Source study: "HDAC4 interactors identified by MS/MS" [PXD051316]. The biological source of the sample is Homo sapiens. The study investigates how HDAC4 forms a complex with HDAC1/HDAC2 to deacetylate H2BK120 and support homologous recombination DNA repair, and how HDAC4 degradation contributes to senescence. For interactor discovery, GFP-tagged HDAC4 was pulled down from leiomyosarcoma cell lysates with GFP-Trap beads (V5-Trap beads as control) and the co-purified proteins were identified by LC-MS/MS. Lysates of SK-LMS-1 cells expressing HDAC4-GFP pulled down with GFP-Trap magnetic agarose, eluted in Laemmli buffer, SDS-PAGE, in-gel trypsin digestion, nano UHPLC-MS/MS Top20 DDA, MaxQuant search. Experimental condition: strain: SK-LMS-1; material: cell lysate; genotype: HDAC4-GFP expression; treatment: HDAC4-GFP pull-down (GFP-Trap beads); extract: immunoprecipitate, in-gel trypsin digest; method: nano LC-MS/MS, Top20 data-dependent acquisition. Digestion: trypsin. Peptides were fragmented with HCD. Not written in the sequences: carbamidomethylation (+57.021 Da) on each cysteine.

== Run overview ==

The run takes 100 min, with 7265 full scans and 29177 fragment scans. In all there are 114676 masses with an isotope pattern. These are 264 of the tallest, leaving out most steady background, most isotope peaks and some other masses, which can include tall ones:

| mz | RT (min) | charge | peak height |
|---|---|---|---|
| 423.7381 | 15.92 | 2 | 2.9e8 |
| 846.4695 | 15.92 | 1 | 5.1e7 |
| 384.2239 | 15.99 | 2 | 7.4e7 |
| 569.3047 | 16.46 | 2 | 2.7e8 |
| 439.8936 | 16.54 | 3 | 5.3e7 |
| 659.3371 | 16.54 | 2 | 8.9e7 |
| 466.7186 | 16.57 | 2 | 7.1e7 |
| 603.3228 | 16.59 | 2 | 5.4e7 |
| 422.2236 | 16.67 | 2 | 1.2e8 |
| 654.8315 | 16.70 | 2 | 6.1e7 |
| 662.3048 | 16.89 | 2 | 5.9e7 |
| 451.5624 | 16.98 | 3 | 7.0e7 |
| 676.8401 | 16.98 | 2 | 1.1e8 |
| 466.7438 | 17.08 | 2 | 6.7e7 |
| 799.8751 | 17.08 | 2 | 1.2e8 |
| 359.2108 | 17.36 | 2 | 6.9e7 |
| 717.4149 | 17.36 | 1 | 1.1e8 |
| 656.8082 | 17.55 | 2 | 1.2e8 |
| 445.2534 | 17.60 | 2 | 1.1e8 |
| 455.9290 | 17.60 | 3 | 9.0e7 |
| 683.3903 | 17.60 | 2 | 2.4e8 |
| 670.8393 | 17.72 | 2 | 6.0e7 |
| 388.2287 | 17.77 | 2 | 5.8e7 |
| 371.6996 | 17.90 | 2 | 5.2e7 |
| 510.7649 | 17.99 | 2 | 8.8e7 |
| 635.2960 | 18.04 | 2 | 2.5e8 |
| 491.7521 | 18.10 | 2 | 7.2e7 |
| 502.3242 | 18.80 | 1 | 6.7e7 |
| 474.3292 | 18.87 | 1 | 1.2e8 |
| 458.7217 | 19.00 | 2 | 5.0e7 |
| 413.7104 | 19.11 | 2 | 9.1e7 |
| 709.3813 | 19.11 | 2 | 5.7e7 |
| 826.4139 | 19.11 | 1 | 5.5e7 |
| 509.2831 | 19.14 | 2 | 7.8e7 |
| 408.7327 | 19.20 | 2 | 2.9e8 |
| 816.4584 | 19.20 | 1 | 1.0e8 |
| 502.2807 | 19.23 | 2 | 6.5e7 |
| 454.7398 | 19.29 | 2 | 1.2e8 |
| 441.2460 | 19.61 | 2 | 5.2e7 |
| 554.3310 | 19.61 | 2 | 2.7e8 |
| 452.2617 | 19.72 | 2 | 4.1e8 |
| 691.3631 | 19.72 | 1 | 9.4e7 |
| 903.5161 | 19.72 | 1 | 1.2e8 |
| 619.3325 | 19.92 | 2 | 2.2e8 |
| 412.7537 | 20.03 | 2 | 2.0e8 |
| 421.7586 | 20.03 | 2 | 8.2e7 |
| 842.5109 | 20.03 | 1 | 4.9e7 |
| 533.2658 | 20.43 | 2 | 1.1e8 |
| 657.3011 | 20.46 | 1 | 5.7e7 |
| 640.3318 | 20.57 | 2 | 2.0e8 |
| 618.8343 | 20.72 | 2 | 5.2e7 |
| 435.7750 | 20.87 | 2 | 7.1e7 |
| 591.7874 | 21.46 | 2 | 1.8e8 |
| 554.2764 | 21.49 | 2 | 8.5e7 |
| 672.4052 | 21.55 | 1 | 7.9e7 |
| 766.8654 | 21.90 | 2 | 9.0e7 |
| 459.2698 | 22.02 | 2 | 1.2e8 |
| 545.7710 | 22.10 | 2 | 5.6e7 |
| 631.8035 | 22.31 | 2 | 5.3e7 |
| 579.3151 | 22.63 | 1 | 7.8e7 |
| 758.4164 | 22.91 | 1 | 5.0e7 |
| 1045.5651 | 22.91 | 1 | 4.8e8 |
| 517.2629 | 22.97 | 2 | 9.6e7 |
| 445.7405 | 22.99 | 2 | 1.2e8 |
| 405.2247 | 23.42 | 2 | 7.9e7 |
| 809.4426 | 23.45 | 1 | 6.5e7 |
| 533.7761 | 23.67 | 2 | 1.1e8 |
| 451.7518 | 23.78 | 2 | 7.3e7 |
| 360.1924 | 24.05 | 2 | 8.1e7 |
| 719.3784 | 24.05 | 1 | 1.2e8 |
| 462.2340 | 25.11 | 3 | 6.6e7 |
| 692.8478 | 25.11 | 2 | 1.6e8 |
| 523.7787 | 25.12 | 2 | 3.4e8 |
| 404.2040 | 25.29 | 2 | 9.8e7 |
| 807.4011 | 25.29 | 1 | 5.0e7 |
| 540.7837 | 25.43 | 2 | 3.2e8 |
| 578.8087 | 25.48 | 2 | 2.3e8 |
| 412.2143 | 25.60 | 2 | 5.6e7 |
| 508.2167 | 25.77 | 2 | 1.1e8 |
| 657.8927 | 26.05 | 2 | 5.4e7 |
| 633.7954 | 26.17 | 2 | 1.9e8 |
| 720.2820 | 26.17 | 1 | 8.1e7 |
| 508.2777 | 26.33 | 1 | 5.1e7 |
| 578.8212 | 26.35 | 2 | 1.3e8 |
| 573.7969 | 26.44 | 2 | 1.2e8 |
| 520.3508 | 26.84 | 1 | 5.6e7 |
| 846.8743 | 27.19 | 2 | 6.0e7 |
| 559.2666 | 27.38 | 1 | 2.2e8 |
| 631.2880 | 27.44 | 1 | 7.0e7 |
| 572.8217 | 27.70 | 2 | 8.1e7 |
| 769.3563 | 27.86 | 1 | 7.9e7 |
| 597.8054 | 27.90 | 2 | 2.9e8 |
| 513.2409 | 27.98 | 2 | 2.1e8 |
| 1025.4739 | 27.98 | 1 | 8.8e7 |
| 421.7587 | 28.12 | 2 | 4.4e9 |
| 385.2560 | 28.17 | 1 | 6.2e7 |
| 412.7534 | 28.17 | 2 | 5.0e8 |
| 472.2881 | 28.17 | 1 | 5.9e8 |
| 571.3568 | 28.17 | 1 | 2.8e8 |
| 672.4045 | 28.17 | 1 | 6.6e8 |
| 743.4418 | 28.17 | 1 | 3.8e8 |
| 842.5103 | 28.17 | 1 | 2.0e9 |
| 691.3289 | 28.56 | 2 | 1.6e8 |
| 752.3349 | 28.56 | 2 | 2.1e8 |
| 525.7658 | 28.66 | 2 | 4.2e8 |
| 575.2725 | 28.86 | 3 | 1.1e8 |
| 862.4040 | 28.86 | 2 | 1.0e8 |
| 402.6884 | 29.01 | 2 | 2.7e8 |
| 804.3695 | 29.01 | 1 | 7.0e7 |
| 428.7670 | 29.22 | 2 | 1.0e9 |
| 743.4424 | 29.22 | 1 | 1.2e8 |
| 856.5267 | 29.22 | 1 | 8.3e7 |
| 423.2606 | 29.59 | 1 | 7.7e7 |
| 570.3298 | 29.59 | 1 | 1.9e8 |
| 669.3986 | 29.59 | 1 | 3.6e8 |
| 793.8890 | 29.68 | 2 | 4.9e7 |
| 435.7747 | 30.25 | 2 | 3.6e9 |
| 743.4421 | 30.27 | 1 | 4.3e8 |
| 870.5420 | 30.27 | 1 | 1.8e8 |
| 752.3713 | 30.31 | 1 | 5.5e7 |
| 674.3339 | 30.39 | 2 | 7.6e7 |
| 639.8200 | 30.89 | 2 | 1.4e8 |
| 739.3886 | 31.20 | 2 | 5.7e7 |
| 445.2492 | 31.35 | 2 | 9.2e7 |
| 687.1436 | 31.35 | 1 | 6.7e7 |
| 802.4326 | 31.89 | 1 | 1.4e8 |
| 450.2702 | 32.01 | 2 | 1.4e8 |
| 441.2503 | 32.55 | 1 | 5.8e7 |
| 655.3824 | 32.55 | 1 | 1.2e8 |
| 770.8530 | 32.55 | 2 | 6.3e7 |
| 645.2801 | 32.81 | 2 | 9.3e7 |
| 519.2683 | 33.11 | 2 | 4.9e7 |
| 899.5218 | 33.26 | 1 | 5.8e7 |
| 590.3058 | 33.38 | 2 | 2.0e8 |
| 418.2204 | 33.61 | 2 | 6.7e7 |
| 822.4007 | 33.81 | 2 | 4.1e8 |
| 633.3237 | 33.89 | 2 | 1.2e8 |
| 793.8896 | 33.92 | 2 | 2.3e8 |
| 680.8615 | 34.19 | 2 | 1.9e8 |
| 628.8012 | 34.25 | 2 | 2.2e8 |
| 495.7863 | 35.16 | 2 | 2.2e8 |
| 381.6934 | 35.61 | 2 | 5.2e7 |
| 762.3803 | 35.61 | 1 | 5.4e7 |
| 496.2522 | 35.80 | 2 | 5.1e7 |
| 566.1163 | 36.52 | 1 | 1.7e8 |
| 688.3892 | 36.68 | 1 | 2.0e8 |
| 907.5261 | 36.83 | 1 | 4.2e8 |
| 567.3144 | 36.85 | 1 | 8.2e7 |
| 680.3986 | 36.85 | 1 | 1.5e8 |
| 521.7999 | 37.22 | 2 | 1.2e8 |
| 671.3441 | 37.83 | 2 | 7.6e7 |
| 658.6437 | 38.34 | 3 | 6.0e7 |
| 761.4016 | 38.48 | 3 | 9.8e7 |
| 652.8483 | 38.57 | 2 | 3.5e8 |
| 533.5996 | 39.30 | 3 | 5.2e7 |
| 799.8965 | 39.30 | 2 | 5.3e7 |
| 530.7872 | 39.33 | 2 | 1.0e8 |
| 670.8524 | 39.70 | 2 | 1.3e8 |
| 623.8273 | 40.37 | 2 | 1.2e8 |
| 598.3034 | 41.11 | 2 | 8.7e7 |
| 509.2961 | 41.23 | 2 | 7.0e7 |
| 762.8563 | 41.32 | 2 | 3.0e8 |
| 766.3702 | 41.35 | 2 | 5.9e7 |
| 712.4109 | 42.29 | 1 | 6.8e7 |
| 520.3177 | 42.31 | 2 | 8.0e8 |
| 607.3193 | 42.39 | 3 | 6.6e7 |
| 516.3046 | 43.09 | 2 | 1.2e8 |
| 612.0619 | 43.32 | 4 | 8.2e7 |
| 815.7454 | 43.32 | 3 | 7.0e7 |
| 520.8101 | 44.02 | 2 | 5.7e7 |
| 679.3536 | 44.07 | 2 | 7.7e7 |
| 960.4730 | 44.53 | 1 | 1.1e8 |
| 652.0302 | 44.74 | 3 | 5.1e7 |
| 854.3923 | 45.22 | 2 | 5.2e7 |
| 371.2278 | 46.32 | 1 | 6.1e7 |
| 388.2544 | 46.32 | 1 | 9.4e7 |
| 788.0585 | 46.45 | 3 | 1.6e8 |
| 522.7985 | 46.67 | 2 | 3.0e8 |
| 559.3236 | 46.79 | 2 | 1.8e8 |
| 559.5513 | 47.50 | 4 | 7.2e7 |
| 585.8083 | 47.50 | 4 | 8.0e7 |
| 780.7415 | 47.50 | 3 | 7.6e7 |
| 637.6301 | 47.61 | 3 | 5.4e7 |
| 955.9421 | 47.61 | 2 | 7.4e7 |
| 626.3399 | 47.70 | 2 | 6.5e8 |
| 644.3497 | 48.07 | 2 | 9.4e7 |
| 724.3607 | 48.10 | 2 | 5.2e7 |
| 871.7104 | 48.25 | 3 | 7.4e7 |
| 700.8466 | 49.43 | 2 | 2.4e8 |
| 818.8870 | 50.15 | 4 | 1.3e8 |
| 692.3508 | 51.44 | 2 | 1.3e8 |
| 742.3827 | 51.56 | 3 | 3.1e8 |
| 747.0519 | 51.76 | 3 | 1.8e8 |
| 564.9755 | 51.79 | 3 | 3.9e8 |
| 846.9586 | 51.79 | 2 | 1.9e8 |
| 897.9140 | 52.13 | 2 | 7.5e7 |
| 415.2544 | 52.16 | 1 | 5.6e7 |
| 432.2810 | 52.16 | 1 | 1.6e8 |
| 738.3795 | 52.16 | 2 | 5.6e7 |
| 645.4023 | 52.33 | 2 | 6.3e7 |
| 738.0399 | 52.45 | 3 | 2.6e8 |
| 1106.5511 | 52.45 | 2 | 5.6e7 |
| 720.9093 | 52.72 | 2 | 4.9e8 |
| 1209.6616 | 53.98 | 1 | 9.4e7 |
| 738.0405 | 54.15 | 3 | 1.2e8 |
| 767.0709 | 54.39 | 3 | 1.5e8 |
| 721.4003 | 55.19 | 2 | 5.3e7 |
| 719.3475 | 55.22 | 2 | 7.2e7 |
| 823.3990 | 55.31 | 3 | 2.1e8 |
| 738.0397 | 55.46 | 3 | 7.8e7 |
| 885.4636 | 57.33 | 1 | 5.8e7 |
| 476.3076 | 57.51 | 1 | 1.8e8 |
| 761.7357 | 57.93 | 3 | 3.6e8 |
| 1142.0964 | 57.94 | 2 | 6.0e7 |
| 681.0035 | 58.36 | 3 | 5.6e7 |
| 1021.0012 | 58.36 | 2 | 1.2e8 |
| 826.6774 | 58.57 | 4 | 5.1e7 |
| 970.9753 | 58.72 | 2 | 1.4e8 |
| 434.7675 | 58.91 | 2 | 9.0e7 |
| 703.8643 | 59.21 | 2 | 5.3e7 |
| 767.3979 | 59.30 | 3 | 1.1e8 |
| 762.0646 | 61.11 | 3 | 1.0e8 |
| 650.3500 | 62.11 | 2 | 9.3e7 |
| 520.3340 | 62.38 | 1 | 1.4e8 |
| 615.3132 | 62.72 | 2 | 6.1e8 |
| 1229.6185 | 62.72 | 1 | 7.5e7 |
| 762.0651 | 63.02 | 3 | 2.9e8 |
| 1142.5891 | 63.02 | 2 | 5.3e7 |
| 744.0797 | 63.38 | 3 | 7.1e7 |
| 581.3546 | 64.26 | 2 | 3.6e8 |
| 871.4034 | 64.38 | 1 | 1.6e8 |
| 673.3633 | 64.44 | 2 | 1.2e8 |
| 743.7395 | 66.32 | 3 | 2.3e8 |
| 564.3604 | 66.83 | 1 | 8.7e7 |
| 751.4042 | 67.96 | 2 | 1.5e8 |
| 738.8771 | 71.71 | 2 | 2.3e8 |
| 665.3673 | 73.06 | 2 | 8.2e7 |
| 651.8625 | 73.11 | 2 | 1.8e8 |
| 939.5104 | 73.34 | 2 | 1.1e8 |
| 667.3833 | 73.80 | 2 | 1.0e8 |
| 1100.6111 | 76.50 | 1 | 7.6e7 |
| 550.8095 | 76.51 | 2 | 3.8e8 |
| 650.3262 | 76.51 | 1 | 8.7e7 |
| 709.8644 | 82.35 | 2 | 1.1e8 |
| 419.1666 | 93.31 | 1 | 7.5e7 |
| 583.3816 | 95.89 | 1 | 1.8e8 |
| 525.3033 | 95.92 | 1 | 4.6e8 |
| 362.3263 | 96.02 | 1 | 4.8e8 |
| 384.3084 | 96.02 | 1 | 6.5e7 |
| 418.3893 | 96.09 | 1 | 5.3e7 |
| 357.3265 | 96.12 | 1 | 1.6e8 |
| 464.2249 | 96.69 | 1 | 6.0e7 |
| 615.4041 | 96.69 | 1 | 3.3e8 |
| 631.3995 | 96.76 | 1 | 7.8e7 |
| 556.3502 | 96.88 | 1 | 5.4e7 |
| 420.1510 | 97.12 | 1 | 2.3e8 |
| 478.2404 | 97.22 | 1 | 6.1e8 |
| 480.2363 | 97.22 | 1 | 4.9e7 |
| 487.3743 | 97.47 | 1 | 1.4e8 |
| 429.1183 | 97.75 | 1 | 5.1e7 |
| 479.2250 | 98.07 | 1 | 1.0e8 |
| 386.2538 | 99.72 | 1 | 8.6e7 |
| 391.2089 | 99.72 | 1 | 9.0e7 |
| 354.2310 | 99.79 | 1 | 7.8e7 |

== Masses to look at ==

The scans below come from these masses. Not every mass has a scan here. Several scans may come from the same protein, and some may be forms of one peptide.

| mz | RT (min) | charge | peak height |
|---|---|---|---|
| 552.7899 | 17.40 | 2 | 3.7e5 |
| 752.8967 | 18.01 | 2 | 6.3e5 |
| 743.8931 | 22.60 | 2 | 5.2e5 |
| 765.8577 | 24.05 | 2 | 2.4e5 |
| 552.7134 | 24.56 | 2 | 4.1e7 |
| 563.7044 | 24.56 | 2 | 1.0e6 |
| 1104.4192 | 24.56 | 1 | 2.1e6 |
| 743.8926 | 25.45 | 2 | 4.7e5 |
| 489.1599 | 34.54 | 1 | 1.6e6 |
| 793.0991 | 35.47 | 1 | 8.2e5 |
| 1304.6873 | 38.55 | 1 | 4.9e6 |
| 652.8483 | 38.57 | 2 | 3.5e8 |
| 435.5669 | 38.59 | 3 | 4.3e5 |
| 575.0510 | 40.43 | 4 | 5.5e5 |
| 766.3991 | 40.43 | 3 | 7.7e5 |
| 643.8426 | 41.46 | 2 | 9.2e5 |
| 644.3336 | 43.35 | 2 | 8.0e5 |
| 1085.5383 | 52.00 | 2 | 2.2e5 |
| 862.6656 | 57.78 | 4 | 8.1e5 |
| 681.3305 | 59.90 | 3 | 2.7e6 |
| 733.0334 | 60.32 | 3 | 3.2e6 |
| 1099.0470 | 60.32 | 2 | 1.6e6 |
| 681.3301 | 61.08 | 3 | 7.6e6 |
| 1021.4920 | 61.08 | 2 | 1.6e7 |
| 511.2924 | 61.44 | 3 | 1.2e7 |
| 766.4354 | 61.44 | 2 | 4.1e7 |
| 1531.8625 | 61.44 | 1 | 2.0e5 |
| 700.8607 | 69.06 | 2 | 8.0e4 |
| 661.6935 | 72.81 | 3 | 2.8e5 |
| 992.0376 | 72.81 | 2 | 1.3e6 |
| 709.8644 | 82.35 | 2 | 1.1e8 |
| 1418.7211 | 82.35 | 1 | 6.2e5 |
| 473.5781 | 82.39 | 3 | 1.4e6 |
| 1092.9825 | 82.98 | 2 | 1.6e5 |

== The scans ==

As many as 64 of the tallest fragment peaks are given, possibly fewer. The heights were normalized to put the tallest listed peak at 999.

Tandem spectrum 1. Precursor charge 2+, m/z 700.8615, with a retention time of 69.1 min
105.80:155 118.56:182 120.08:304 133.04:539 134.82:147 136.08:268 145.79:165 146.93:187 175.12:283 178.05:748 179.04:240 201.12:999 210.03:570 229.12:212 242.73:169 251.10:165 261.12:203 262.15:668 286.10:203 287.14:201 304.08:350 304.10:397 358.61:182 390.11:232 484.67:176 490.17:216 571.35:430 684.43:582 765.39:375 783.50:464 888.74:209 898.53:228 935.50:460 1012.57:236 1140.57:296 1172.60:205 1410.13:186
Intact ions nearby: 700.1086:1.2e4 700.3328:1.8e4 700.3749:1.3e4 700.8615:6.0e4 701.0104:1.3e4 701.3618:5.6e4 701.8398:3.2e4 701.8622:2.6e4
Likeliest peptide: DICNDVLS[Dehydrated]LLEK (0.45) / DICNDVLSLLE[Dehydrated]K (0.45)
Too few site-determining ions to place the modification firmly.
From: 14-3-3 protein zeta/delta (YWHAZ, P63104)
Fragment matches for the first candidate: y5 (571.35) | y6 (684.43) | y7 (783.50) | y8 (898.53) | y9 (1012.57) | y10 (1172.60) | b2 (229.12) | a2 (201.12) | int. CND (390.11) | imm(C(cam)) (133.04)

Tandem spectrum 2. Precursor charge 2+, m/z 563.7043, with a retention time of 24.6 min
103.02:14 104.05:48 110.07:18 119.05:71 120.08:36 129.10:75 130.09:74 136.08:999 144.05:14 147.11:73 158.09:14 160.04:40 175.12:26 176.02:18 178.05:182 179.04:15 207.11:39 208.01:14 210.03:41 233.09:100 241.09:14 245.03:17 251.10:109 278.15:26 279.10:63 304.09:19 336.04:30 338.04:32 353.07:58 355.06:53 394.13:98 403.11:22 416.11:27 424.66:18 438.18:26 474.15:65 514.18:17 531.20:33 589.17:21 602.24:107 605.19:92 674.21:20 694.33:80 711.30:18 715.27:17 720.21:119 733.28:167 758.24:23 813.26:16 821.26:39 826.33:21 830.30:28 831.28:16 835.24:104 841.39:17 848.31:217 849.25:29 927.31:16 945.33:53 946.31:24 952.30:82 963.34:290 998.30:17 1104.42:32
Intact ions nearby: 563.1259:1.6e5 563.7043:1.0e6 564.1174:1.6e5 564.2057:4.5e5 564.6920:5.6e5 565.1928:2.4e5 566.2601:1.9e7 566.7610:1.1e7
Likeliest peptide: unassigned

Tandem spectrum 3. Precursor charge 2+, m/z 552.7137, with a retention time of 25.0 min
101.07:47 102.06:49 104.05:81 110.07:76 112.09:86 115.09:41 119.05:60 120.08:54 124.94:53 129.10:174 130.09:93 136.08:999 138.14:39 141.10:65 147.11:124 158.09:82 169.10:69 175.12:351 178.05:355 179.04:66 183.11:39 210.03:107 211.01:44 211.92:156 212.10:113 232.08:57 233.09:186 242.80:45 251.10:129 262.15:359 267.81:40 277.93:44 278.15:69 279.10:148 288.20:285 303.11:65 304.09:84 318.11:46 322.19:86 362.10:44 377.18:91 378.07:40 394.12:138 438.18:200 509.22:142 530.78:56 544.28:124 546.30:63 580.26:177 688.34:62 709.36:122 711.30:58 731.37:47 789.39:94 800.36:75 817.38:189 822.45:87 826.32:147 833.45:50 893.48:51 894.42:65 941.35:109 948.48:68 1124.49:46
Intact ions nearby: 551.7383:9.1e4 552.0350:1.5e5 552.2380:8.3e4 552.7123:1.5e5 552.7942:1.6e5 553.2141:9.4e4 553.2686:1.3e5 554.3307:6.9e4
Likeliest peptide: YDDMAACMK (0.99)
From: 14-3-3 protein zeta/delta (YWHAZ, P63104)
Fragment matches: y1 (147.11) | y2 (278.15) | y3 (438.18) | y4 (509.22) | y5 (580.26) | y6 (711.30) | y7 (826.32) | y8 (941.35) | b2 (279.10) | b3 (394.12) | y1-H2O (129.10) | y1-NH3 (130.09) | a2 (251.10) | int. AAC (303.11) | int. DMA (318.11) | int. DDM (362.10) | imm(M) (104.05) | imm(Y) (136.08)

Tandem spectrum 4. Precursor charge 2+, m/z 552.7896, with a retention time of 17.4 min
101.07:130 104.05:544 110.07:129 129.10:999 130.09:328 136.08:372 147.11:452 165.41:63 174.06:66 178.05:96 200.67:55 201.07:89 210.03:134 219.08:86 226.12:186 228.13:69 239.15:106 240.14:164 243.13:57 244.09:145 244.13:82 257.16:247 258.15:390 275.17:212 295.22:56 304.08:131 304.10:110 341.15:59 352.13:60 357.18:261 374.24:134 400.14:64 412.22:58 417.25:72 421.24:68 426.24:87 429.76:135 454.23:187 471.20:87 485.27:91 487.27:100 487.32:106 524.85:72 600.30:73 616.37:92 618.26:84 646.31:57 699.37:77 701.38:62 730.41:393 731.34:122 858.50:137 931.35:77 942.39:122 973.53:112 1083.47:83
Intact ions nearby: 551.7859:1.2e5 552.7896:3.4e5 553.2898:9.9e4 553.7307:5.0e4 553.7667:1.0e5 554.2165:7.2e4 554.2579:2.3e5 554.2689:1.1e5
Likeliest peptide: MDKNELVQK (0.99)
From: 14-3-3 protein zeta/delta (YWHAZ, P63104)
Fragment matches: y1 (147.11) | y2 (275.17) | y3 (374.24) | y4 (487.32) | y5 (616.37) | y6 (730.41) | y7 (858.50) | y7 2+ (429.76) | y8 (973.53) | y8 2+ (487.27) | b5 (618.26) | b6 (731.34) | y1-H2O (129.10) | y1-NH3 (130.09) | y2-H2O (257.16) | y2-NH3 (258.15) | y7-NH3 2+ (421.24) | b4-H2O (471.20) | a2 (219.08) | int. VQ (228.13) | int. EL (243.13) | int. NE (244.09) | int. DK (244.13) | int. NEL (357.18) | int. KNEL (485.27) | imm(Q) (101.07) | imm(M) (104.05)

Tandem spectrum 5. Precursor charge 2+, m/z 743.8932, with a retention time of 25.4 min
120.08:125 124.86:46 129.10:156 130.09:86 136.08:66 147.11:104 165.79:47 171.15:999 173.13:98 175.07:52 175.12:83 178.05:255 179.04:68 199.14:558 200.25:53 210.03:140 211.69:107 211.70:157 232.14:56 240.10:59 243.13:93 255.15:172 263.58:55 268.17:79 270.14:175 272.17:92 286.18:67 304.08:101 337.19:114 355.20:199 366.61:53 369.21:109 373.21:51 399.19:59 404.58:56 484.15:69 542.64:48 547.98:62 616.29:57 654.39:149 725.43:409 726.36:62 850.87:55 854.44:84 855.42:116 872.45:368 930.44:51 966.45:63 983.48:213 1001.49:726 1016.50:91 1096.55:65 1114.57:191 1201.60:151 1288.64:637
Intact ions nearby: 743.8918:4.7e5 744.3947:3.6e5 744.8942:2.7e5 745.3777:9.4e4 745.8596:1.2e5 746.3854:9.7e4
Likeliest peptide: VVSSIEQKTE[Dehydrated]GAEK (0.30) / VVSSIEQKTEGAE[Dehydrated]K (0.30) / VVSSIEQKT[Dehydrated]EGAEK (0.30)
Too few site-determining ions to place the modification firmly.
From: 14-3-3 protein zeta/delta (YWHAZ, P63104)
Fragment matches for the first candidate: y1 (147.11) | y6 (616.29) | y8 (872.45) | y9 (1001.49) | y10 (1114.57) | y11 (1201.60) | y12 (1288.64) | b2 (199.14) | b3 (286.18) | b4 (373.21) | y1-H2O (129.10) | y1-NH3 (130.09) | y8-H2O (854.44) | y8-NH3 (855.42) | y9-H2O (983.48) | y10-H2O (1096.55) | b3-H2O (268.17) | b4-H2O (355.20) | b7-NH3 (726.36) | a2 (171.15) | int. SS (175.07) | int. E[Dehydrated]GA (240.10) | int. IE (243.13)

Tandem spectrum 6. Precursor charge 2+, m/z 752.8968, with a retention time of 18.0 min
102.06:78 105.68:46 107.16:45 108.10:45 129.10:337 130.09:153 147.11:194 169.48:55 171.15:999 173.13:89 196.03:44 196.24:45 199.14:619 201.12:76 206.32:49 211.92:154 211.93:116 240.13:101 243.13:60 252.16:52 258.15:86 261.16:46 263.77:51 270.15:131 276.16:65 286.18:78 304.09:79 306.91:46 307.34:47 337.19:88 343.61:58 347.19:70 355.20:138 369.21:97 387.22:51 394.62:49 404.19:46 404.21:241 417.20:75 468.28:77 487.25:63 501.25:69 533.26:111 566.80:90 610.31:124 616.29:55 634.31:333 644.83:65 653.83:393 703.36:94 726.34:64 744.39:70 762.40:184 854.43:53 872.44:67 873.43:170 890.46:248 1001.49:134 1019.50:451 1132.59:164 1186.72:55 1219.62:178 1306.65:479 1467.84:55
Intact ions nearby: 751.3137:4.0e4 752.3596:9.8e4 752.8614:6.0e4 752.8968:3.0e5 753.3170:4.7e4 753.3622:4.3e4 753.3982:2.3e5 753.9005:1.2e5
Likeliest peptide: VVSSIEQKTEGAEK (0.99)
From: 14-3-3 protein zeta/delta (YWHAZ, P63104)
Fragment matches: y1 (147.11) | y2 (276.16) | y3 (347.19) | y4 (404.21) | y5 (533.26) | y6 (634.31) | y7 (762.40) | y8 (890.46) | y9 (1019.50) | y10 (1132.59) | y10 2+ (566.80) | y11 (1219.62) | y11 2+ (610.31) | y12 (1306.65) | y12 2+ (653.83) | y13 2+ (703.36) | b2 (199.14) | b3 (286.18) | y1-H2O (129.10) | y1-NH3 (130.09) | y2-H2O (258.15) | y6-H2O (616.29) | y8-H2O (872.44) | y8-NH3 (873.43) | y9-H2O (1001.49) | y9-H2O 2+ (501.25) | y12-H2O 2+ (644.83) | b4-H2O (355.20) | b5-H2O (468.28) | a2 (171.15) | prec-NH3 2+ (744.39) | int. SI-CO (173.13) | int. SI (201.12) | int. IE (243.13) | int. VSSI (387.22) | int. SSIE (417.20) | int. EQKT (487.25) | imm(E) (102.06)

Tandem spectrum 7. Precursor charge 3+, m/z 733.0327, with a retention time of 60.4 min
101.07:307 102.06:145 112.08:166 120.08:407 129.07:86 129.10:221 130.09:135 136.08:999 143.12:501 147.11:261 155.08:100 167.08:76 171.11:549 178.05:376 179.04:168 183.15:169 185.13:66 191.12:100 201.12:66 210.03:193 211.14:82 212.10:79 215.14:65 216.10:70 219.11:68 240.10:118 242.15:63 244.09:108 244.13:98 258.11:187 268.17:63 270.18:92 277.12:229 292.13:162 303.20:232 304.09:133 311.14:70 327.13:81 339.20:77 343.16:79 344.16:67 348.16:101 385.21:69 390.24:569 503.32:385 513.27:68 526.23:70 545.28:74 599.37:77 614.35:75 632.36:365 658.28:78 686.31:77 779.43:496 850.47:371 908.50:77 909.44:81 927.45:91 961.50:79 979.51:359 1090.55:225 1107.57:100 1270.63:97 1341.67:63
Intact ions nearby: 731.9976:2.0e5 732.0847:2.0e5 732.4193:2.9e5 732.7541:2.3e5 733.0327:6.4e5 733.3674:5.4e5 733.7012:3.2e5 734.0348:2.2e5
Likeliest peptide: GIVDQSQQAYQEAFEISK[Formyl]K (0.90)
From: 14-3-3 protein zeta/delta (YWHAZ, P63104)
Fragment matches: y1 (147.11) | y2 (303.20) | y3 (390.24) | y4 (503.32) | y5 (632.36) | y6 (779.43) | y7 (850.47) | y8 (979.51) | y9 (1107.57) | y10 (1270.63) | y11 (1341.67) | b2 (171.11) | b3 (270.18) | b4 (385.21) | b5 (513.27) | b9 (927.45) | y1-H2O (129.10) | y1-NH3 (130.09) | y5-H2O (614.35) | y8-H2O (961.50) | y9-NH3 (1090.55) | y9-H2O 2+ (545.28) | b9-H2O (909.44) | a2 (143.12) | int. AF-CO (191.12) | int. IS (201.12) | int. QS (216.10) | int. AF (219.11) | int. QE-H2O (240.10) | int. DQ (244.09) | int. SK[Formyl] (244.13) | int. QE (258.11) | int. FE (277.12) | int. YQ (292.13) | int. VDQ (343.16) | int. QSQ (344.16) | int. EAF (348.16) | imm(Q) (101.07) | imm(E) (102.06) | imm(F) (120.08) | imm(Y) (136.08)

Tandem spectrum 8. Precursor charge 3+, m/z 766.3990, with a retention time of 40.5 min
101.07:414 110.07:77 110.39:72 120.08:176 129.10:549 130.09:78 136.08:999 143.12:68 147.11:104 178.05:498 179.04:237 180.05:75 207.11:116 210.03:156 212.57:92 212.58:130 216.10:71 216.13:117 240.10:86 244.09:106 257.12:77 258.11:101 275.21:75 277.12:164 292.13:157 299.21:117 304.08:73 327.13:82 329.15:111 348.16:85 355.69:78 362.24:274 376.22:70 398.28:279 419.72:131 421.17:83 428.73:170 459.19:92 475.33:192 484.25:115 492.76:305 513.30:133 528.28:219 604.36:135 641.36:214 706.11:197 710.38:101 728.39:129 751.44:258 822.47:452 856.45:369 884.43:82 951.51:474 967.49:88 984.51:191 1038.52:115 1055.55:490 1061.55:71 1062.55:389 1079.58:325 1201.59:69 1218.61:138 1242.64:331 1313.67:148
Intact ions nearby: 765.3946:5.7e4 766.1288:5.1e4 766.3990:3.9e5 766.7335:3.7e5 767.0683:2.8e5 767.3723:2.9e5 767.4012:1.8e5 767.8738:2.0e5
Likeliest peptide: KGIVDQSQQAYQEAFEISKK (0.99)
From: 14-3-3 protein zeta/delta (YWHAZ, P63104)
Fragment matches: y1 (147.11) | y2 (275.21) | y3 (362.24) | y4 (475.33) | y5 (604.36) | y6 (751.44) | y6 2+ (376.22) | y7 (822.47) | y8 (951.51) | y9 (1079.58) | y10 (1242.64) | y11 (1313.67) | b3 (299.21) | b4 (398.28) | b5 (513.30) | b6 (641.36) | b7 (728.39) | b8 (856.45) | b8 2+ (428.73) | b9 (984.51) | b9 2+ (492.76) | b10 (1055.55) | b10 2+ (528.28) | b11 (1218.61) | y1-H2O (129.10) | y1-NH3 (130.09) | y9-H2O (1061.55) | y9-NH3 (1062.55) | y15-NH3 2+ (884.43) | b7-H2O (710.38) | b7-H2O 2+ (355.69) | b8-H2O 2+ (419.72) | b9-NH3 (967.49) | b9-NH3 2+ (484.25) | b10-NH3 (1038.52) | b11-NH3 (1201.59) | int. QS (216.10) | int. SK (216.13) | int. QE-H2O (240.10) | int. DQ (244.09) | int. QQ (257.12) | int. QE (258.11) | int. FE (277.12) | int. YQ (292.13) | int. QEA (329.15) | int. EAF (348.16) | int. YQE (421.17) | int. DQSQ (459.19) | imm(Q) (101.07) | imm(F) (120.08) | imm(Y) (136.08)

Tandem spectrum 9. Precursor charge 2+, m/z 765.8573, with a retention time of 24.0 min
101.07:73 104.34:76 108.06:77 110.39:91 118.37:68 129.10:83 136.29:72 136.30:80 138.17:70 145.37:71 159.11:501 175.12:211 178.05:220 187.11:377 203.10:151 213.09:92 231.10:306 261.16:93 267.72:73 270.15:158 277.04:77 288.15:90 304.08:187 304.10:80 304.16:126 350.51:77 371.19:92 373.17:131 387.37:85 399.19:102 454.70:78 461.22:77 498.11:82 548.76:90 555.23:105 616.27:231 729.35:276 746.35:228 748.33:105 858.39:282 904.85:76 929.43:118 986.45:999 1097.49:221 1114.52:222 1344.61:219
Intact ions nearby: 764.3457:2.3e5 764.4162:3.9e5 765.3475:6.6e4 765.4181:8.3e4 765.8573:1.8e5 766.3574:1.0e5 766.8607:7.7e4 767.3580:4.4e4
Likeliest peptide: SVTEQGAELSNE[Dehydrated]ER (0.45) / SVTEQGAELS[Dehydrated]NEER (0.40)
Too few site-determining ions to place the modification firmly.
From: 14-3-3 protein zeta/delta (YWHAZ, P63104)
Fragment matches for the first candidate: y1 (175.12) | y2 (304.16) | y5 (616.27) | y6 (729.35) | y7 (858.39) | y8 (929.43) | y9 (986.45) | y10 (1114.52) | y12 (1344.61) | b2 (187.11) | b3 (288.15) | y10-NH3 (1097.49) | y10-H2O 2+ (548.76) | b3-H2O (270.15) | b4-H2O (399.19) | a2 (159.11) | int. TE-CO (203.10) | int. TE-H2O (213.09) | int. TE (231.10) | int. GAEL (371.19) | imm(Q) (101.07)

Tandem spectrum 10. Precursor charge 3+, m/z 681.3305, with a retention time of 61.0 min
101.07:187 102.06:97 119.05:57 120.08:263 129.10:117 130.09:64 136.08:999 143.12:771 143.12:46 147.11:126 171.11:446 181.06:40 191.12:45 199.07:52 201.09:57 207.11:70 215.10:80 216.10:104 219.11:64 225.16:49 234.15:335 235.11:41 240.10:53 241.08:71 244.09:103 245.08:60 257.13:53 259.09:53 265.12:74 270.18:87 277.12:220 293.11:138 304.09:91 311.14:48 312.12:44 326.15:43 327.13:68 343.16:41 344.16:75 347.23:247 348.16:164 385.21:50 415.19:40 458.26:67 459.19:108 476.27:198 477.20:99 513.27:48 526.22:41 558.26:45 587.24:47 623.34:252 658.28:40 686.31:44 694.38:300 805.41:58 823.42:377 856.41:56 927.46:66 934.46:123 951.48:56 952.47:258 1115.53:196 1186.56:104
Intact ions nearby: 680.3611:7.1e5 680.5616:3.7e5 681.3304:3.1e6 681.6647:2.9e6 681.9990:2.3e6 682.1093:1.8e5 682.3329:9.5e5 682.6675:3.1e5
Compared with scan 7, this peptide measures about 155.11 Da lighter. Recurring here: that scan's b2, b3, b4, b5, b9 and y1. Shifted by that mass: scan 7's y9 to 952.47 (y8 here), y10 to 1115.53 (y9 here), y11 to 1186.56 (y10 here).
Likeliest peptide: GIVDQSQQAYQ[Deamidated]EAFEISK (0.98)
From: 14-3-3 protein zeta/delta (YWHAZ, P63104)
Fragment matches: y1 (147.11) | y2 (234.15) | y3 (347.23) | y4 (476.27) | y5 (623.34) | y6 (694.38) | y7 (823.42) | y8 (952.47) | y9 (1115.53) | y10 (1186.56) | b2 (171.11) | b3 (270.18) | b4 (385.21) | b5 (513.27) | b8 (856.41) | b9 (927.46) | y1-H2O (129.10) | y1-NH3 (130.09) | y4-H2O (458.26) | y7-H2O (805.41) | y8-H2O (934.46) | a2 (143.12) | int. AF-CO (191.12) | int. EA (201.09) | int. AY-CO (207.11) | int. VD (215.10) | int. QS (216.10) | int. AF (219.11) | int. AY (235.11) | int. Q[Deamidated]E-H2O (241.08) | int. DQ (244.09) | int. QQ (257.13) | int. Q[Deamidated]E (259.09) | int. YQ[Deamidated]-CO (265.12) | int. FE (277.12) | int. YQ[Deamidated] (293.11) | int. QSQ-H2O (326.15) | int. VDQ (343.16) | int. QSQ (344.16) | int. EAF (348.16) | int. SQQA (415.19) | int. DQSQ (459.19) | int. Q[Deamidated]EAF (477.20) | imm(Q) (101.07) | imm(E) (102.06) | imm(F) (120.08) | imm(Y) (136.08)

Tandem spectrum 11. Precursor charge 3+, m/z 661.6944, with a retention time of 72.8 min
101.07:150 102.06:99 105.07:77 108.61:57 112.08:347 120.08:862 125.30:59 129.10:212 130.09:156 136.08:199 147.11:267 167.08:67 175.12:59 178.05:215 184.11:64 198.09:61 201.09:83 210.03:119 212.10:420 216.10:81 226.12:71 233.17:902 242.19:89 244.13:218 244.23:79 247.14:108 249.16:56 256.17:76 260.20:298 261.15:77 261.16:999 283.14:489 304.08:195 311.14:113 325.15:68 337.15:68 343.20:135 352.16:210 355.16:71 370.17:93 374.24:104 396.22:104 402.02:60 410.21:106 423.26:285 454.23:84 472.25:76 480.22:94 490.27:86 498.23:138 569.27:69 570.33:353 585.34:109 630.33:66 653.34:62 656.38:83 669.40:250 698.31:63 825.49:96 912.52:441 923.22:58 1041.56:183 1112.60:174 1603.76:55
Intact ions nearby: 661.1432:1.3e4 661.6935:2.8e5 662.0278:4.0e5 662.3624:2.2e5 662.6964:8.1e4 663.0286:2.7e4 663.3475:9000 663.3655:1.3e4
Likeliest peptide: FLIPNASQAESK[Formyl]VFYLK (0.90)
From: 14-3-3 protein zeta/delta (YWHAZ, P63104)
Fragment matches: y1 (147.11) | y2 (260.20) | y3 (423.26) | y4 (570.33) | y5 (669.40) | y6 (825.49) | y7 (912.52) | y8 (1041.56) | y9 (1112.60) | b2 (261.16) | b3 (374.24) | b5 (585.34) | b6 (656.38) | y1-H2O (129.10) | y1-NH3 (130.09) | y2-H2O (242.19) | a2 (233.17) | int. PN-CO (184.11) | int. SQ-H2O (198.09) | int. AE (201.09) | int. PN (212.10) | int. SQ (216.10) | int. SK[Formyl]-H2O (226.12) | int. SK[Formyl] (244.13) | int. VF (247.14) | int. K[Formyl]V (256.17) | int. PNA (283.14) | int. FY (311.14) | int. SK[Formyl]V (343.20) | int. PNAS (370.17) | int. IPNA (396.22) | int. VFY (410.21) | int. SK[Formyl]VF (490.27) | int. PNASQ (498.23) | int. PNASQA (569.27) | imm(Q) (101.07) | imm(E) (102.06) | imm(F) (120.08) | imm(Y) (136.08)

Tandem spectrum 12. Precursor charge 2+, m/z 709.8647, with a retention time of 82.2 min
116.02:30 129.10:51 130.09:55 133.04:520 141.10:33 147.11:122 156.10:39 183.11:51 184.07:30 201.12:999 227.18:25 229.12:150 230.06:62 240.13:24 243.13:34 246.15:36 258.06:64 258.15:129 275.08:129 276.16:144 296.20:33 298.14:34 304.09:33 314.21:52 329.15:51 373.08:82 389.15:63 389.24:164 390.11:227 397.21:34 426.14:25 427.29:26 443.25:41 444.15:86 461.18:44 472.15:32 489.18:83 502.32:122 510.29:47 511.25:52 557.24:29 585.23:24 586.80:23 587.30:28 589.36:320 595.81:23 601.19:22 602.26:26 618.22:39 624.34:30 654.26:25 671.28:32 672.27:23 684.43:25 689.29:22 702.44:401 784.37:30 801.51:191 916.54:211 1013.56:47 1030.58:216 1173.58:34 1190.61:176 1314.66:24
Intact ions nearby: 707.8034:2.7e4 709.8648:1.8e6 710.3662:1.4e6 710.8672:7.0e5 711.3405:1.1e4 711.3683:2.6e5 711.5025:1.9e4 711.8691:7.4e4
Likeliest peptide: DICNDVLSLLEK (0.99)
From: 14-3-3 protein zeta/delta (YWHAZ, P63104)
Fragment matches: y1 (147.11) | y2 (276.16) | y3 (389.24) | y4 (502.32) | y5 (589.36) | y6 (702.44) | y7 (801.51) | y8 (916.54) | y9 (1030.58) | y10 (1190.61) | y10 2+ (595.81) | b2 (229.12) | b3 (389.15) | b5 (618.22) | y1-H2O (129.10) | y1-NH3 (130.09) | y2-H2O (258.15) | y6-H2O (684.43) | y9-NH3 (1013.56) | y10-NH3 (1173.58) | y10-H2O 2+ (586.80) | y10-NH3 2+ (587.30) | b5-NH3 (601.19) | a2 (201.12) | int. LL (227.18) | int. LE (243.13) | int. CN (275.08) | int. LSL-H2O (296.20) | int. LSL (314.21) | int. NDV (329.15) | int. CND (390.11) | int. LSLL (427.29) | int. SLLE (443.25) | int. CNDV (489.18) | imm(C(cam)) (133.04)

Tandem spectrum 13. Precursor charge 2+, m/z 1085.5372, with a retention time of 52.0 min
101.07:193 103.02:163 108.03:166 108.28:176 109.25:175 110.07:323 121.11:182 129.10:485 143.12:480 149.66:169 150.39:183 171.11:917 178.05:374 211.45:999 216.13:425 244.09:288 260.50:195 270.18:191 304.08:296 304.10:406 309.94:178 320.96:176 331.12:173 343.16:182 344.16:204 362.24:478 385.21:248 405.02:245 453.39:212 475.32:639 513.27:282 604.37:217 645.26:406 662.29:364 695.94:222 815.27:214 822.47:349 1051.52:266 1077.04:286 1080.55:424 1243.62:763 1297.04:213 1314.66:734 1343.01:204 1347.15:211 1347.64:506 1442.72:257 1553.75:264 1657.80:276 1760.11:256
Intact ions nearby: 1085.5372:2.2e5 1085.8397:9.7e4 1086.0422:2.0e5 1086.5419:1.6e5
Against scan 10, the neutral mass is about 128.09 Da heavier. Shared peaks include that scan's b2, b3, b4 and b5. Shifted by that mass: that scan's y2 to 362.24 (y3 here), y3 to 475.32 (y4 here), y4 to 604.37 (y5 here), y6 to 822.47 (y7 here), y8 to 1080.55 (y9 here).
Likeliest peptide: GIVDQSQQAYQ[Deamidated]EAFEISKK (0.98)
From: 14-3-3 protein zeta/delta (YWHAZ, P63104)
Fragment matches: y3 (362.24) | y4 (475.32) | y5 (604.37) | y7 (822.47) | y9 (1080.55) | y10 (1243.62) | y11 (1314.66) | y12 (1442.72) | y14 (1657.80) | b2 (171.11) | b3 (270.18) | b4 (385.21) | b5 (513.27) | y1-H2O (129.10) | y13-NH3 (1553.75) | a2 (143.12) | int. SK (216.13) | int. DQ (244.09) | int. DQS (331.12) | int. VDQ (343.16) | int. QSQ (344.16) | imm(Q) (101.07)

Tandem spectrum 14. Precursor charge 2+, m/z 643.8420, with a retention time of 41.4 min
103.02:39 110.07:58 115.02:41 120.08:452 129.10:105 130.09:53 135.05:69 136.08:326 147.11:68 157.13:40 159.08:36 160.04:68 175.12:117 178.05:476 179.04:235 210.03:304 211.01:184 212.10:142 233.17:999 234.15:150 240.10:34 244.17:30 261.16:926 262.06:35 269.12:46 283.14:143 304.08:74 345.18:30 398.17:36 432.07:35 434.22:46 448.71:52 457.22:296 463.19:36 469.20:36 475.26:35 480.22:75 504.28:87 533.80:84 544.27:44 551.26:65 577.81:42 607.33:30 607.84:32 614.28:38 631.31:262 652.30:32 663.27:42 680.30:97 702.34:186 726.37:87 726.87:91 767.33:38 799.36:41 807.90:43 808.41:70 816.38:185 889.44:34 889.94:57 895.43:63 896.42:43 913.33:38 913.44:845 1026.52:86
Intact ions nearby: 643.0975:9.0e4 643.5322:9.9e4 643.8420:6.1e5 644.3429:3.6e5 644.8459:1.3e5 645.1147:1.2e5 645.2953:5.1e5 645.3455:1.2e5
Likeliest peptide: FLIPNAS[Dehydrated]QAESK (0.65) / FLIPNASQAE[Dehydrated]SK (0.15)
Too few site-determining ions to place the modification firmly.
From: 14-3-3 protein zeta/delta (YWHAZ, P63104), if the peptide is right
Fragment matches for the first candidate: y1 (147.11) | y2 (234.15) | y4 (434.22) | y6 (631.31) | y7 (702.34) | y8 (816.38) | y9 (913.44) | y9 2+ (457.22) | y10 (1026.52) | b2 (261.16) | y1-H2O (129.10) | y1-NH3 (130.09) | y3-H2O (345.18) | y5-H2O (544.27) | y6-NH3 (614.28) | y8-NH3 (799.36) | y9-H2O (895.43) | y9-NH3 (896.42) | y9-NH3 2+ (448.71) | a2 (233.17) | int. PN (212.10) | int. AS[Dehydrated]Q (269.12) | int. PNA (283.14) | int. S[Dehydrated]QAE (398.17) | int. PNAS[Dehydrated]Q (480.22) | int. PNAS[Dehydrated]QA (551.26) | imm(F) (120.08)

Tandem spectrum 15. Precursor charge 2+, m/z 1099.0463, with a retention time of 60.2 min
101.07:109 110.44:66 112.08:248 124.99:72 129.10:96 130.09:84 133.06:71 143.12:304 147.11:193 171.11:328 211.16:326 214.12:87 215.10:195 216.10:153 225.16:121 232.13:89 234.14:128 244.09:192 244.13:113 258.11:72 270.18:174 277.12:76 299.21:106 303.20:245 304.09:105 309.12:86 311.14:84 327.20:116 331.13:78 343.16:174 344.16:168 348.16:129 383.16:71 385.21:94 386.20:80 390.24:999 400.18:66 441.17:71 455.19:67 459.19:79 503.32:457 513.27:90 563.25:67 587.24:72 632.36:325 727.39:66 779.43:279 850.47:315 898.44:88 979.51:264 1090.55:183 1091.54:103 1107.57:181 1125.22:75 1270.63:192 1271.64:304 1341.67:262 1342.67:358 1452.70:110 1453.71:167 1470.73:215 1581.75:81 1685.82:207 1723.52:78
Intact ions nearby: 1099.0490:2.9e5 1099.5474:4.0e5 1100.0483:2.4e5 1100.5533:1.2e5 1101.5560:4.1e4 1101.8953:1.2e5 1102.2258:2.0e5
Same neutral mass as scan 7, in a different charge state and at about the same time. Recurring here: scan 7's y4, y5, y6, y7, y8, y9, y10 and y11.
Likeliest peptide: GIVDQSQQAYQEAFEISK[Formyl]K (0.90)
From: 14-3-3 protein zeta/delta (YWHAZ, P63104)
Fragment matches: y1 (147.11) | y2 (303.20) | y3 (390.24) | y4 (503.32) | y5 (632.36) | y6 (779.43) | y7 (850.47) | y8 (979.51) | y9 (1107.57) | y10 (1270.63) | y11 (1341.67) | b2 (171.11) | b3 (270.18) | b4 (385.21) | b5 (513.27) | y1-H2O (129.10) | y1-NH3 (130.09) | y12-NH3 (1452.70) | a2 (143.12) | int. VD (215.10) | int. QS (216.10) | int. DQ (244.09) | int. SK[Formyl] (244.13) | int. QE (258.11) | int. FE (277.12) | int. DQS (331.13) | int. VDQ (343.16) | int. QSQ (344.16) | int. EAF (348.16) | int. DQSQ (459.19) | imm(Q) (101.07) | y11 isotope (1342.67) | y12-NH3 isotope (1453.71)

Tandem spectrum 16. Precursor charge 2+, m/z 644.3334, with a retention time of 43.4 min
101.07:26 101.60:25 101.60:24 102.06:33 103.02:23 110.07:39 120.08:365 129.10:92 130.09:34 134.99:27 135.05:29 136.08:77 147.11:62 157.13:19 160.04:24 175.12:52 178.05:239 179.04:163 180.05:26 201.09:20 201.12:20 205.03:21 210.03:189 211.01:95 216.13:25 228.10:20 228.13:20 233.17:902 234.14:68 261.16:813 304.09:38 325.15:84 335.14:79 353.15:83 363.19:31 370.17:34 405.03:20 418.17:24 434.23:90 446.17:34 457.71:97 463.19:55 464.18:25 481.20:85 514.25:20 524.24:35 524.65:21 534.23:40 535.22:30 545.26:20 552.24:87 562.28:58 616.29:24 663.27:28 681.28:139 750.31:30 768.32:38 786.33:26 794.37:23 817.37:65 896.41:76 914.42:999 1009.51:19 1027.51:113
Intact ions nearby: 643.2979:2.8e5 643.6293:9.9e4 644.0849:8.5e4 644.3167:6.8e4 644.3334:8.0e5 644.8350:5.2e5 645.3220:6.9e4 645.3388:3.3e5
Likeliest peptide: FLIPN[Ammonia-loss]ASQAESK (0.70)
From: 14-3-3 protein zeta/delta (YWHAZ, P63104), if the peptide is right
Fragment matches: y1 (147.11) | y2 (234.14) | y3 (363.19) | y4 (434.23) | y5 (562.28) | y8 (817.37) | y9 (914.42) | y9 2+ (457.71) | y10 (1027.51) | y10 2+ (514.25) | b2 (261.16) | y1-H2O (129.10) | y1-NH3 (130.09) | y2-H2O (216.13) | y5-NH3 (545.26) | y9-H2O (896.41) | a2 (233.17) | int. AE (201.09) | int. PN[Ammonia-loss]AS (353.15) | int. PN[Ammonia-loss]ASQ (481.20) | int. PN[Ammonia-loss]ASQA (552.24) | imm(Q) (101.07) | imm(E) (102.06) | imm(F) (120.08)

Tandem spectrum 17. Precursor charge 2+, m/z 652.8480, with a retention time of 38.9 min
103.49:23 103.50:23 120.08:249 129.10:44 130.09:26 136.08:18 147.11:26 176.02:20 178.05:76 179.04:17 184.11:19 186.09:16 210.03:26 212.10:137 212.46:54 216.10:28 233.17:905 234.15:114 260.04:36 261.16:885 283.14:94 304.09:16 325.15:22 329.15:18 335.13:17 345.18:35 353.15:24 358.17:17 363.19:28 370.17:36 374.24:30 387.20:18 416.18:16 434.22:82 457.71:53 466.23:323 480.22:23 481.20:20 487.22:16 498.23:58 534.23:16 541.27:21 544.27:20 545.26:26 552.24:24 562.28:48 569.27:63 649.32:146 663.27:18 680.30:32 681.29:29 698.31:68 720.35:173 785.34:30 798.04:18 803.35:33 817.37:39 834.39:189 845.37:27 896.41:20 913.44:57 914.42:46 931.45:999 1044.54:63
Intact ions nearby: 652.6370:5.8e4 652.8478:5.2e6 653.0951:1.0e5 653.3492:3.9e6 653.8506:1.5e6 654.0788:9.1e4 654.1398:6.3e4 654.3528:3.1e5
Against scan 11, this peptide measures about 678.38 Da lighter. The peaks in common include scan 11's b2, b3 and y1. Shifted by that mass: that scan's y7 to 234.15 (y2 here), y8 to 363.19 (y3 here), y9 to 434.22 (y4 here).
Likeliest peptide: FLIPNASQAESK (0.99)
From: 14-3-3 protein zeta/delta (YWHAZ, P63104)
Fragment matches: y1 (147.11) | y2 (234.15) | y3 (363.19) | y4 (434.22) | y5 (562.28) | y6 (649.32) | y7 (720.35) | y8 (834.39) | y9 (931.45) | y9 2+ (466.23) | y10 (1044.54) | b2 (261.16) | b3 (374.24) | y1-H2O (129.10) | y1-NH3 (130.09) | y3-H2O (345.18) | y5-H2O (544.27) | y5-NH3 (545.26) | y8-NH3 (817.37) | y9-H2O (913.44) | y9-NH3 (914.42) | y9-NH3 2+ (457.71) | a2 (233.17) | int. PN-CO (184.11) | int. NA (186.09) | int. PN (212.10) | int. SQ (216.10) | int. PNA (283.14) | int. QAE (329.15) | int. ASQA (358.17) | int. PNAS (370.17) | int. SQAE (416.18) | int. PNASQ (498.23) | int. PNASQA (569.27) | imm(F) (120.08)

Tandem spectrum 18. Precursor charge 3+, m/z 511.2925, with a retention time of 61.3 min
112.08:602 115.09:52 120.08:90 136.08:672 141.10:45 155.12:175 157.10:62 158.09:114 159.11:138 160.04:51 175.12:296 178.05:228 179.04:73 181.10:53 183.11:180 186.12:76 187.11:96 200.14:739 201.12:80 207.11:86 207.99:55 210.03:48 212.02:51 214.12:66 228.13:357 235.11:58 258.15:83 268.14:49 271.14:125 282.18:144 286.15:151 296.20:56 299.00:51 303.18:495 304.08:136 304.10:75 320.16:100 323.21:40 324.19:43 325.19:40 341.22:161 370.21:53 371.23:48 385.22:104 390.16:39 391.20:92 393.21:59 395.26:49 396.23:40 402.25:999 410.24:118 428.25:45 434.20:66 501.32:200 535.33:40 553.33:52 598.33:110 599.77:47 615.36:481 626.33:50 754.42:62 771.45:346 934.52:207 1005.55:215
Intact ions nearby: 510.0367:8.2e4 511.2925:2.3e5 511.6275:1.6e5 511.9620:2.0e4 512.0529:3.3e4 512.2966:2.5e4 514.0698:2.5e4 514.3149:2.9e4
Likeliest peptide: NLLSVAYK[Formyl]NVVGAR (0.90)
From: 14-3-3 protein zeta/delta (YWHAZ, P63104) (or a close relative)
Fragment matches: y1 (175.12) | y3 (303.18) | y4 (402.25) | y5 (501.32) | y6 (615.36) | y7 (771.45) | y8 (934.52) | y9 (1005.55) | b2 (228.13) | b3 (341.22) | b4 (428.25) | y1-NH3 (158.09) | y3-NH3 (286.15) | y4-NH3 (385.22) | y6-NH3 (598.33) | y7-NH3 (754.42) | b3-H2O (323.21) | b3-NH3 (324.19) | b4-H2O (410.24) | a2 (200.14) | int. VG (157.10) | int. SV-CO (159.11) | int. LS-H2O (183.11) | int. NV-CO (186.12) | int. SV (187.11) | int. LS (201.12) | int. AY-CO (207.11) | int. NV (214.12) | int. AY (235.11) | int. SVA (258.15) | int. K[Formyl]N (271.14) | int. YK[Formyl] (320.16) | int. K[Formyl]NV (370.21) | int. LSVA (371.23) | int. AYK[Formyl] (391.20) | int. YK[Formyl]N (434.20) | imm(Y) (136.08)

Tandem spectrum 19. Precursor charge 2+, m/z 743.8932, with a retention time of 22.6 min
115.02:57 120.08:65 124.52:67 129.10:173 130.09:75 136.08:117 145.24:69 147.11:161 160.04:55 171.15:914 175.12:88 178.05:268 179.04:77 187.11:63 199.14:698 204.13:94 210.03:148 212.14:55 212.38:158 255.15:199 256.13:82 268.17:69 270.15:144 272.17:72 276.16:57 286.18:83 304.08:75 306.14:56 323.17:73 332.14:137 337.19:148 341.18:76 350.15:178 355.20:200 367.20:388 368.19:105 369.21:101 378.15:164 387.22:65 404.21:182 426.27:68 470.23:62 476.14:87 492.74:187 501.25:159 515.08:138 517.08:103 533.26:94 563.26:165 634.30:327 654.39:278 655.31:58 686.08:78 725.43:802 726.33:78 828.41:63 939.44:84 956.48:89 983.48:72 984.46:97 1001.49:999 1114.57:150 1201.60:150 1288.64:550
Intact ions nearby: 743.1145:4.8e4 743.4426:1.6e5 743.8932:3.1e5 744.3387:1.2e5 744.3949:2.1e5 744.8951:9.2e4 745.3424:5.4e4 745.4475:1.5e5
Compared with scan 6, this peptide measures about 18.01 Da lighter. Recurring here: that scan's b2, b3, y1, y2, y4, y5 and y6. Shifted by that mass: scan 6's y9 to 1001.49, y10 to 1114.57, y11 to 1201.60, y12 to 1288.64.
Likeliest peptide: VVSSIE[Dehydrated]QKTEGAEK (0.65)
From: 14-3-3 protein zeta/delta (YWHAZ, P63104), if the peptide is right
Fragment matches: y1 (147.11) | y2 (276.16) | y4 (404.21) | y5 (533.26) | y6 (634.30) | y9 (1001.49) | y9 2+ (501.25) | y10 (1114.57) | y11 (1201.60) | y12 (1288.64) | b2 (199.14) | b3 (286.18) | y1-H2O (129.10) | y1-NH3 (130.09) | y9-H2O (983.48) | y9-NH3 (984.46) | y9-NH3 2+ (492.74) | b3-H2O (268.17) | b4-H2O (355.20) | a2 (171.15) | int. VS (187.11) | int. E[Dehydrated]QK (368.19) | int. VSSI (387.22)

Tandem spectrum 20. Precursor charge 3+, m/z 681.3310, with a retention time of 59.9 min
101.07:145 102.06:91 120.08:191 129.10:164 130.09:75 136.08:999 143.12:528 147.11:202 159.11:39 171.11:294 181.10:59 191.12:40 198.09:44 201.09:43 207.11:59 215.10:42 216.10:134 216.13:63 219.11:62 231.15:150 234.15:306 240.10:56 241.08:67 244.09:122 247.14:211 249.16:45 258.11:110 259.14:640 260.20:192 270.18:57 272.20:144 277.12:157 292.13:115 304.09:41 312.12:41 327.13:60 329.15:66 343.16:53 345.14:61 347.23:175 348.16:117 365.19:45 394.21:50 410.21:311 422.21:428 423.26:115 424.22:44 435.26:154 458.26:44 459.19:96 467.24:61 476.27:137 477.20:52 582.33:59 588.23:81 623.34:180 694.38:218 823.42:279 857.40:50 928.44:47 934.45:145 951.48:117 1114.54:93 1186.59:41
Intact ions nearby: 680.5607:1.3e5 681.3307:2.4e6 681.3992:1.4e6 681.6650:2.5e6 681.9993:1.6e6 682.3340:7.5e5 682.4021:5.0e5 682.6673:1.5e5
Likeliest peptide: GIVDQSQ[Deamidated]QAYQEAFEISK (0.35) / GIVDQSQQ[Deamidated]AYQEAFEISK (0.30) / GIVDQ[Deamidated]SQQAYQEAFEISK (0.30)
Too few site-determining ions to place the modification firmly.
From: 14-3-3 protein zeta/delta (YWHAZ, P63104)
Fragment matches for the first candidate: y1 (147.11) | y2 (234.15) | y3 (347.23) | y4 (476.27) | y5 (623.34) | y6 (694.38) | y7 (823.42) | y8 (951.48) | y9 (1114.54) | b2 (171.11) | b3 (270.18) | b8 (857.40) | b9 (928.44) | y1-H2O (129.10) | y1-NH3 (130.09) | y2-H2O (216.13) | y4-H2O (458.26) | y8-NH3 (934.45) | y8-H2O 2+ (467.24) | a2 (143.12) | int. AF-CO (191.12) | int. QS-H2O (198.09) | int. EA (201.09) | int. VD (215.10) | int. QS (216.10) | int. AF (219.11) | int. DQ (244.09) | int. Q[Deamidated]Q (258.11) | int. FE (277.12) | int. YQ (292.13) | int. QSQ[Deamidated]-H2O (327.13) | int. Q[Deamidated]QA (329.15) | int. VDQ (343.16) | int. QSQ[Deamidated] (345.14) | int. EAF (348.16) | int. EAFE (477.20) | imm(Q) (101.07) | imm(E) (102.06) | imm(F) (120.08) | imm(Y) (136.08)

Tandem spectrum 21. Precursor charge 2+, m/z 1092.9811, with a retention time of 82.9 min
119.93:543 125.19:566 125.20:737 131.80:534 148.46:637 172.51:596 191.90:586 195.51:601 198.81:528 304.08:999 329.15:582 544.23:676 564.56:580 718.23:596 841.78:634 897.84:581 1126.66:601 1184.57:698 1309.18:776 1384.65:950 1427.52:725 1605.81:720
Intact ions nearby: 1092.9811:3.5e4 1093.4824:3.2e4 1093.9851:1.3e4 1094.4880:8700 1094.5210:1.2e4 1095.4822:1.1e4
Likeliest peptide: none found

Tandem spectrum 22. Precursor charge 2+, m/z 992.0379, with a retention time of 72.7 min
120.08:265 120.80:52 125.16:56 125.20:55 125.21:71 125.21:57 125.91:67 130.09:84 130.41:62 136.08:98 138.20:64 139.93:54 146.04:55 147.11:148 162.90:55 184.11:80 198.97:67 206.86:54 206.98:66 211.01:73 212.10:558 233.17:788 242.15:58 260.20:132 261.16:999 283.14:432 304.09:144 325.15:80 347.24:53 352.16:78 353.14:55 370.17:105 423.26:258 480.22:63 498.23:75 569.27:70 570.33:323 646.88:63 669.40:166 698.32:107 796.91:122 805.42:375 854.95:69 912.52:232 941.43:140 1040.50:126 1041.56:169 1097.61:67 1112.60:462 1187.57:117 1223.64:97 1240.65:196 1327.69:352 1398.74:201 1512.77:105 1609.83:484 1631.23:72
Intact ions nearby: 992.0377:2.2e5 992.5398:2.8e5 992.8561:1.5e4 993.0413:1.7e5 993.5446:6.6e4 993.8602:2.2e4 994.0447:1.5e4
The same neutral mass as scan 11, in a different charge state and at about the same time. Shared peaks include that scan's y1, y2, y3, y4, y5, y7, y8 and y9.
Likeliest peptide: FLIPNASQAESK[Formyl]VFYLK (0.90)
From: 14-3-3 protein zeta/delta (YWHAZ, P63104)
Fragment matches: y1 (147.11) | y2 (260.20) | y3 (423.26) | y4 (570.33) | y5 (669.40) | y7 (912.52) | y8 (1041.56) | y9 (1112.60) | y10 (1240.65) | y11 (1327.69) | y12 (1398.74) | y13 (1512.77) | y14 (1609.83) | y14 2+ (805.42) | b2 (261.16) | y1-NH3 (130.09) | y10-NH3 (1223.64) | y14-NH3 2+ (796.91) | a2 (233.17) | int. PN-CO (184.11) | int. PN (212.10) | int. PNA (283.14) | int. PNAS (370.17) | int. PNASQ (498.23) | int. PNASQA (569.27) | imm(F) (120.08) | imm(Y) (136.08)

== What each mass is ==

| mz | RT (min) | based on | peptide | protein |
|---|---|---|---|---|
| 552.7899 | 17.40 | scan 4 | MDKNELVQK | YWHAZ |
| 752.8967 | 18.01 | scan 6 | VVSSIEQKTEGAEK | YWHAZ |
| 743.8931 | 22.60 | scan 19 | VVSSIE[Dehydrated]QKTEGAEK (uncertain) | YWHAZ, if the peptide is right |
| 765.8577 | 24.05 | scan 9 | SVTEQGAELSNE[Dehydrated]ER (site uncertain) | YWHAZ |
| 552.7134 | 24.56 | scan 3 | YDDMAACMK | YWHAZ |
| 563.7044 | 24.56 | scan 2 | unknown | - |
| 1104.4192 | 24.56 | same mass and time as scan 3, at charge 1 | YDDMAACMK | YWHAZ |
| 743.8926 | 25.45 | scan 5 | VVSSIEQKTE[Dehydrated]GAEK (site uncertain) | YWHAZ |
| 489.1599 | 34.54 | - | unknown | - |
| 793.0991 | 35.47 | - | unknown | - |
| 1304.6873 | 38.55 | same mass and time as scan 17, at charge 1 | FLIPNASQAESK | YWHAZ |
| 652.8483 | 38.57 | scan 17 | FLIPNASQAESK | YWHAZ |
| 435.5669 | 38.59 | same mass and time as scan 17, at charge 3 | FLIPNASQAESK | YWHAZ |
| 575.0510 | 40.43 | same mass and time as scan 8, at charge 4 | KGIVDQSQQAYQEAFEISKK | YWHAZ |
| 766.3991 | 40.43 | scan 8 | KGIVDQSQQAYQEAFEISKK | YWHAZ |
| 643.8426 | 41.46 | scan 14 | FLIPNAS[Dehydrated]QAESK (uncertain) | YWHAZ, if the peptide is right |
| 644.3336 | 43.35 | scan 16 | FLIPN[Ammonia-loss]ASQAESK (uncertain) | YWHAZ, if the peptide is right |
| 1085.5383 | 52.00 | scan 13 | GIVDQSQQAYQ[Deamidated]EAFEISKK | YWHAZ |
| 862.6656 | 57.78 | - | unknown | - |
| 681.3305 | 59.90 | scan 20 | GIVDQSQ[Deamidated]QAYQEAFEISK (site uncertain) | YWHAZ |
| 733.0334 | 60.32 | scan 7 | GIVDQSQQAYQEAFEISK[Formyl]K | YWHAZ |
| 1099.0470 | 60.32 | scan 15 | GIVDQSQQAYQEAFEISK[Formyl]K | YWHAZ |
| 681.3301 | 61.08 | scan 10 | GIVDQSQQAYQ[Deamidated]EAFEISK | YWHAZ |
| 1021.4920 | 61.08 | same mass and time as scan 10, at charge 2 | GIVDQSQQAYQ[Deamidated]EAFEISK | YWHAZ |
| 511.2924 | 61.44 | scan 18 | NLLSVAYK[Formyl]NVVGAR | YWHAZ (or a close relative) |
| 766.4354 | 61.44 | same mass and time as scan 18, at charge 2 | NLLSVAYK[Formyl]NVVGAR | YWHAZ (or a close relative) |
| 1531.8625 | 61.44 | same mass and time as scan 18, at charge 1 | NLLSVAYK[Formyl]NVVGAR | YWHAZ (or a close relative) |
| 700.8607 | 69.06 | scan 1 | DICNDVLS[Dehydrated]LLEK (site uncertain) | YWHAZ |
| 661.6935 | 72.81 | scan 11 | FLIPNASQAESK[Formyl]VFYLK | YWHAZ |
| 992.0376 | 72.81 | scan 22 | FLIPNASQAESK[Formyl]VFYLK | YWHAZ |
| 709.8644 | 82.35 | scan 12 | DICNDVLSLLEK | YWHAZ |
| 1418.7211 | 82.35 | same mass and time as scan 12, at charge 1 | DICNDVLSLLEK | YWHAZ |
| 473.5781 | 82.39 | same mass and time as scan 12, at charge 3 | DICNDVLSLLEK | YWHAZ |
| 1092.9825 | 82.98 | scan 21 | unknown | - |

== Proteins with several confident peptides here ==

- Scans 1, 3, 4, 5, 6, 7, 8, 9, 10, 11, 12, 13, 15, 17, 18, 20 and 22: 11 peptides of 14-3-3 protein zeta/delta (YWHAZ, P63104). These scans cover residues 1-9, 19-55, 61-74, 92-120 and 139-158 of its 245 residues. 1 of the peptides could also come from a close relative. Scans 14, 16 and 19 may belong here too.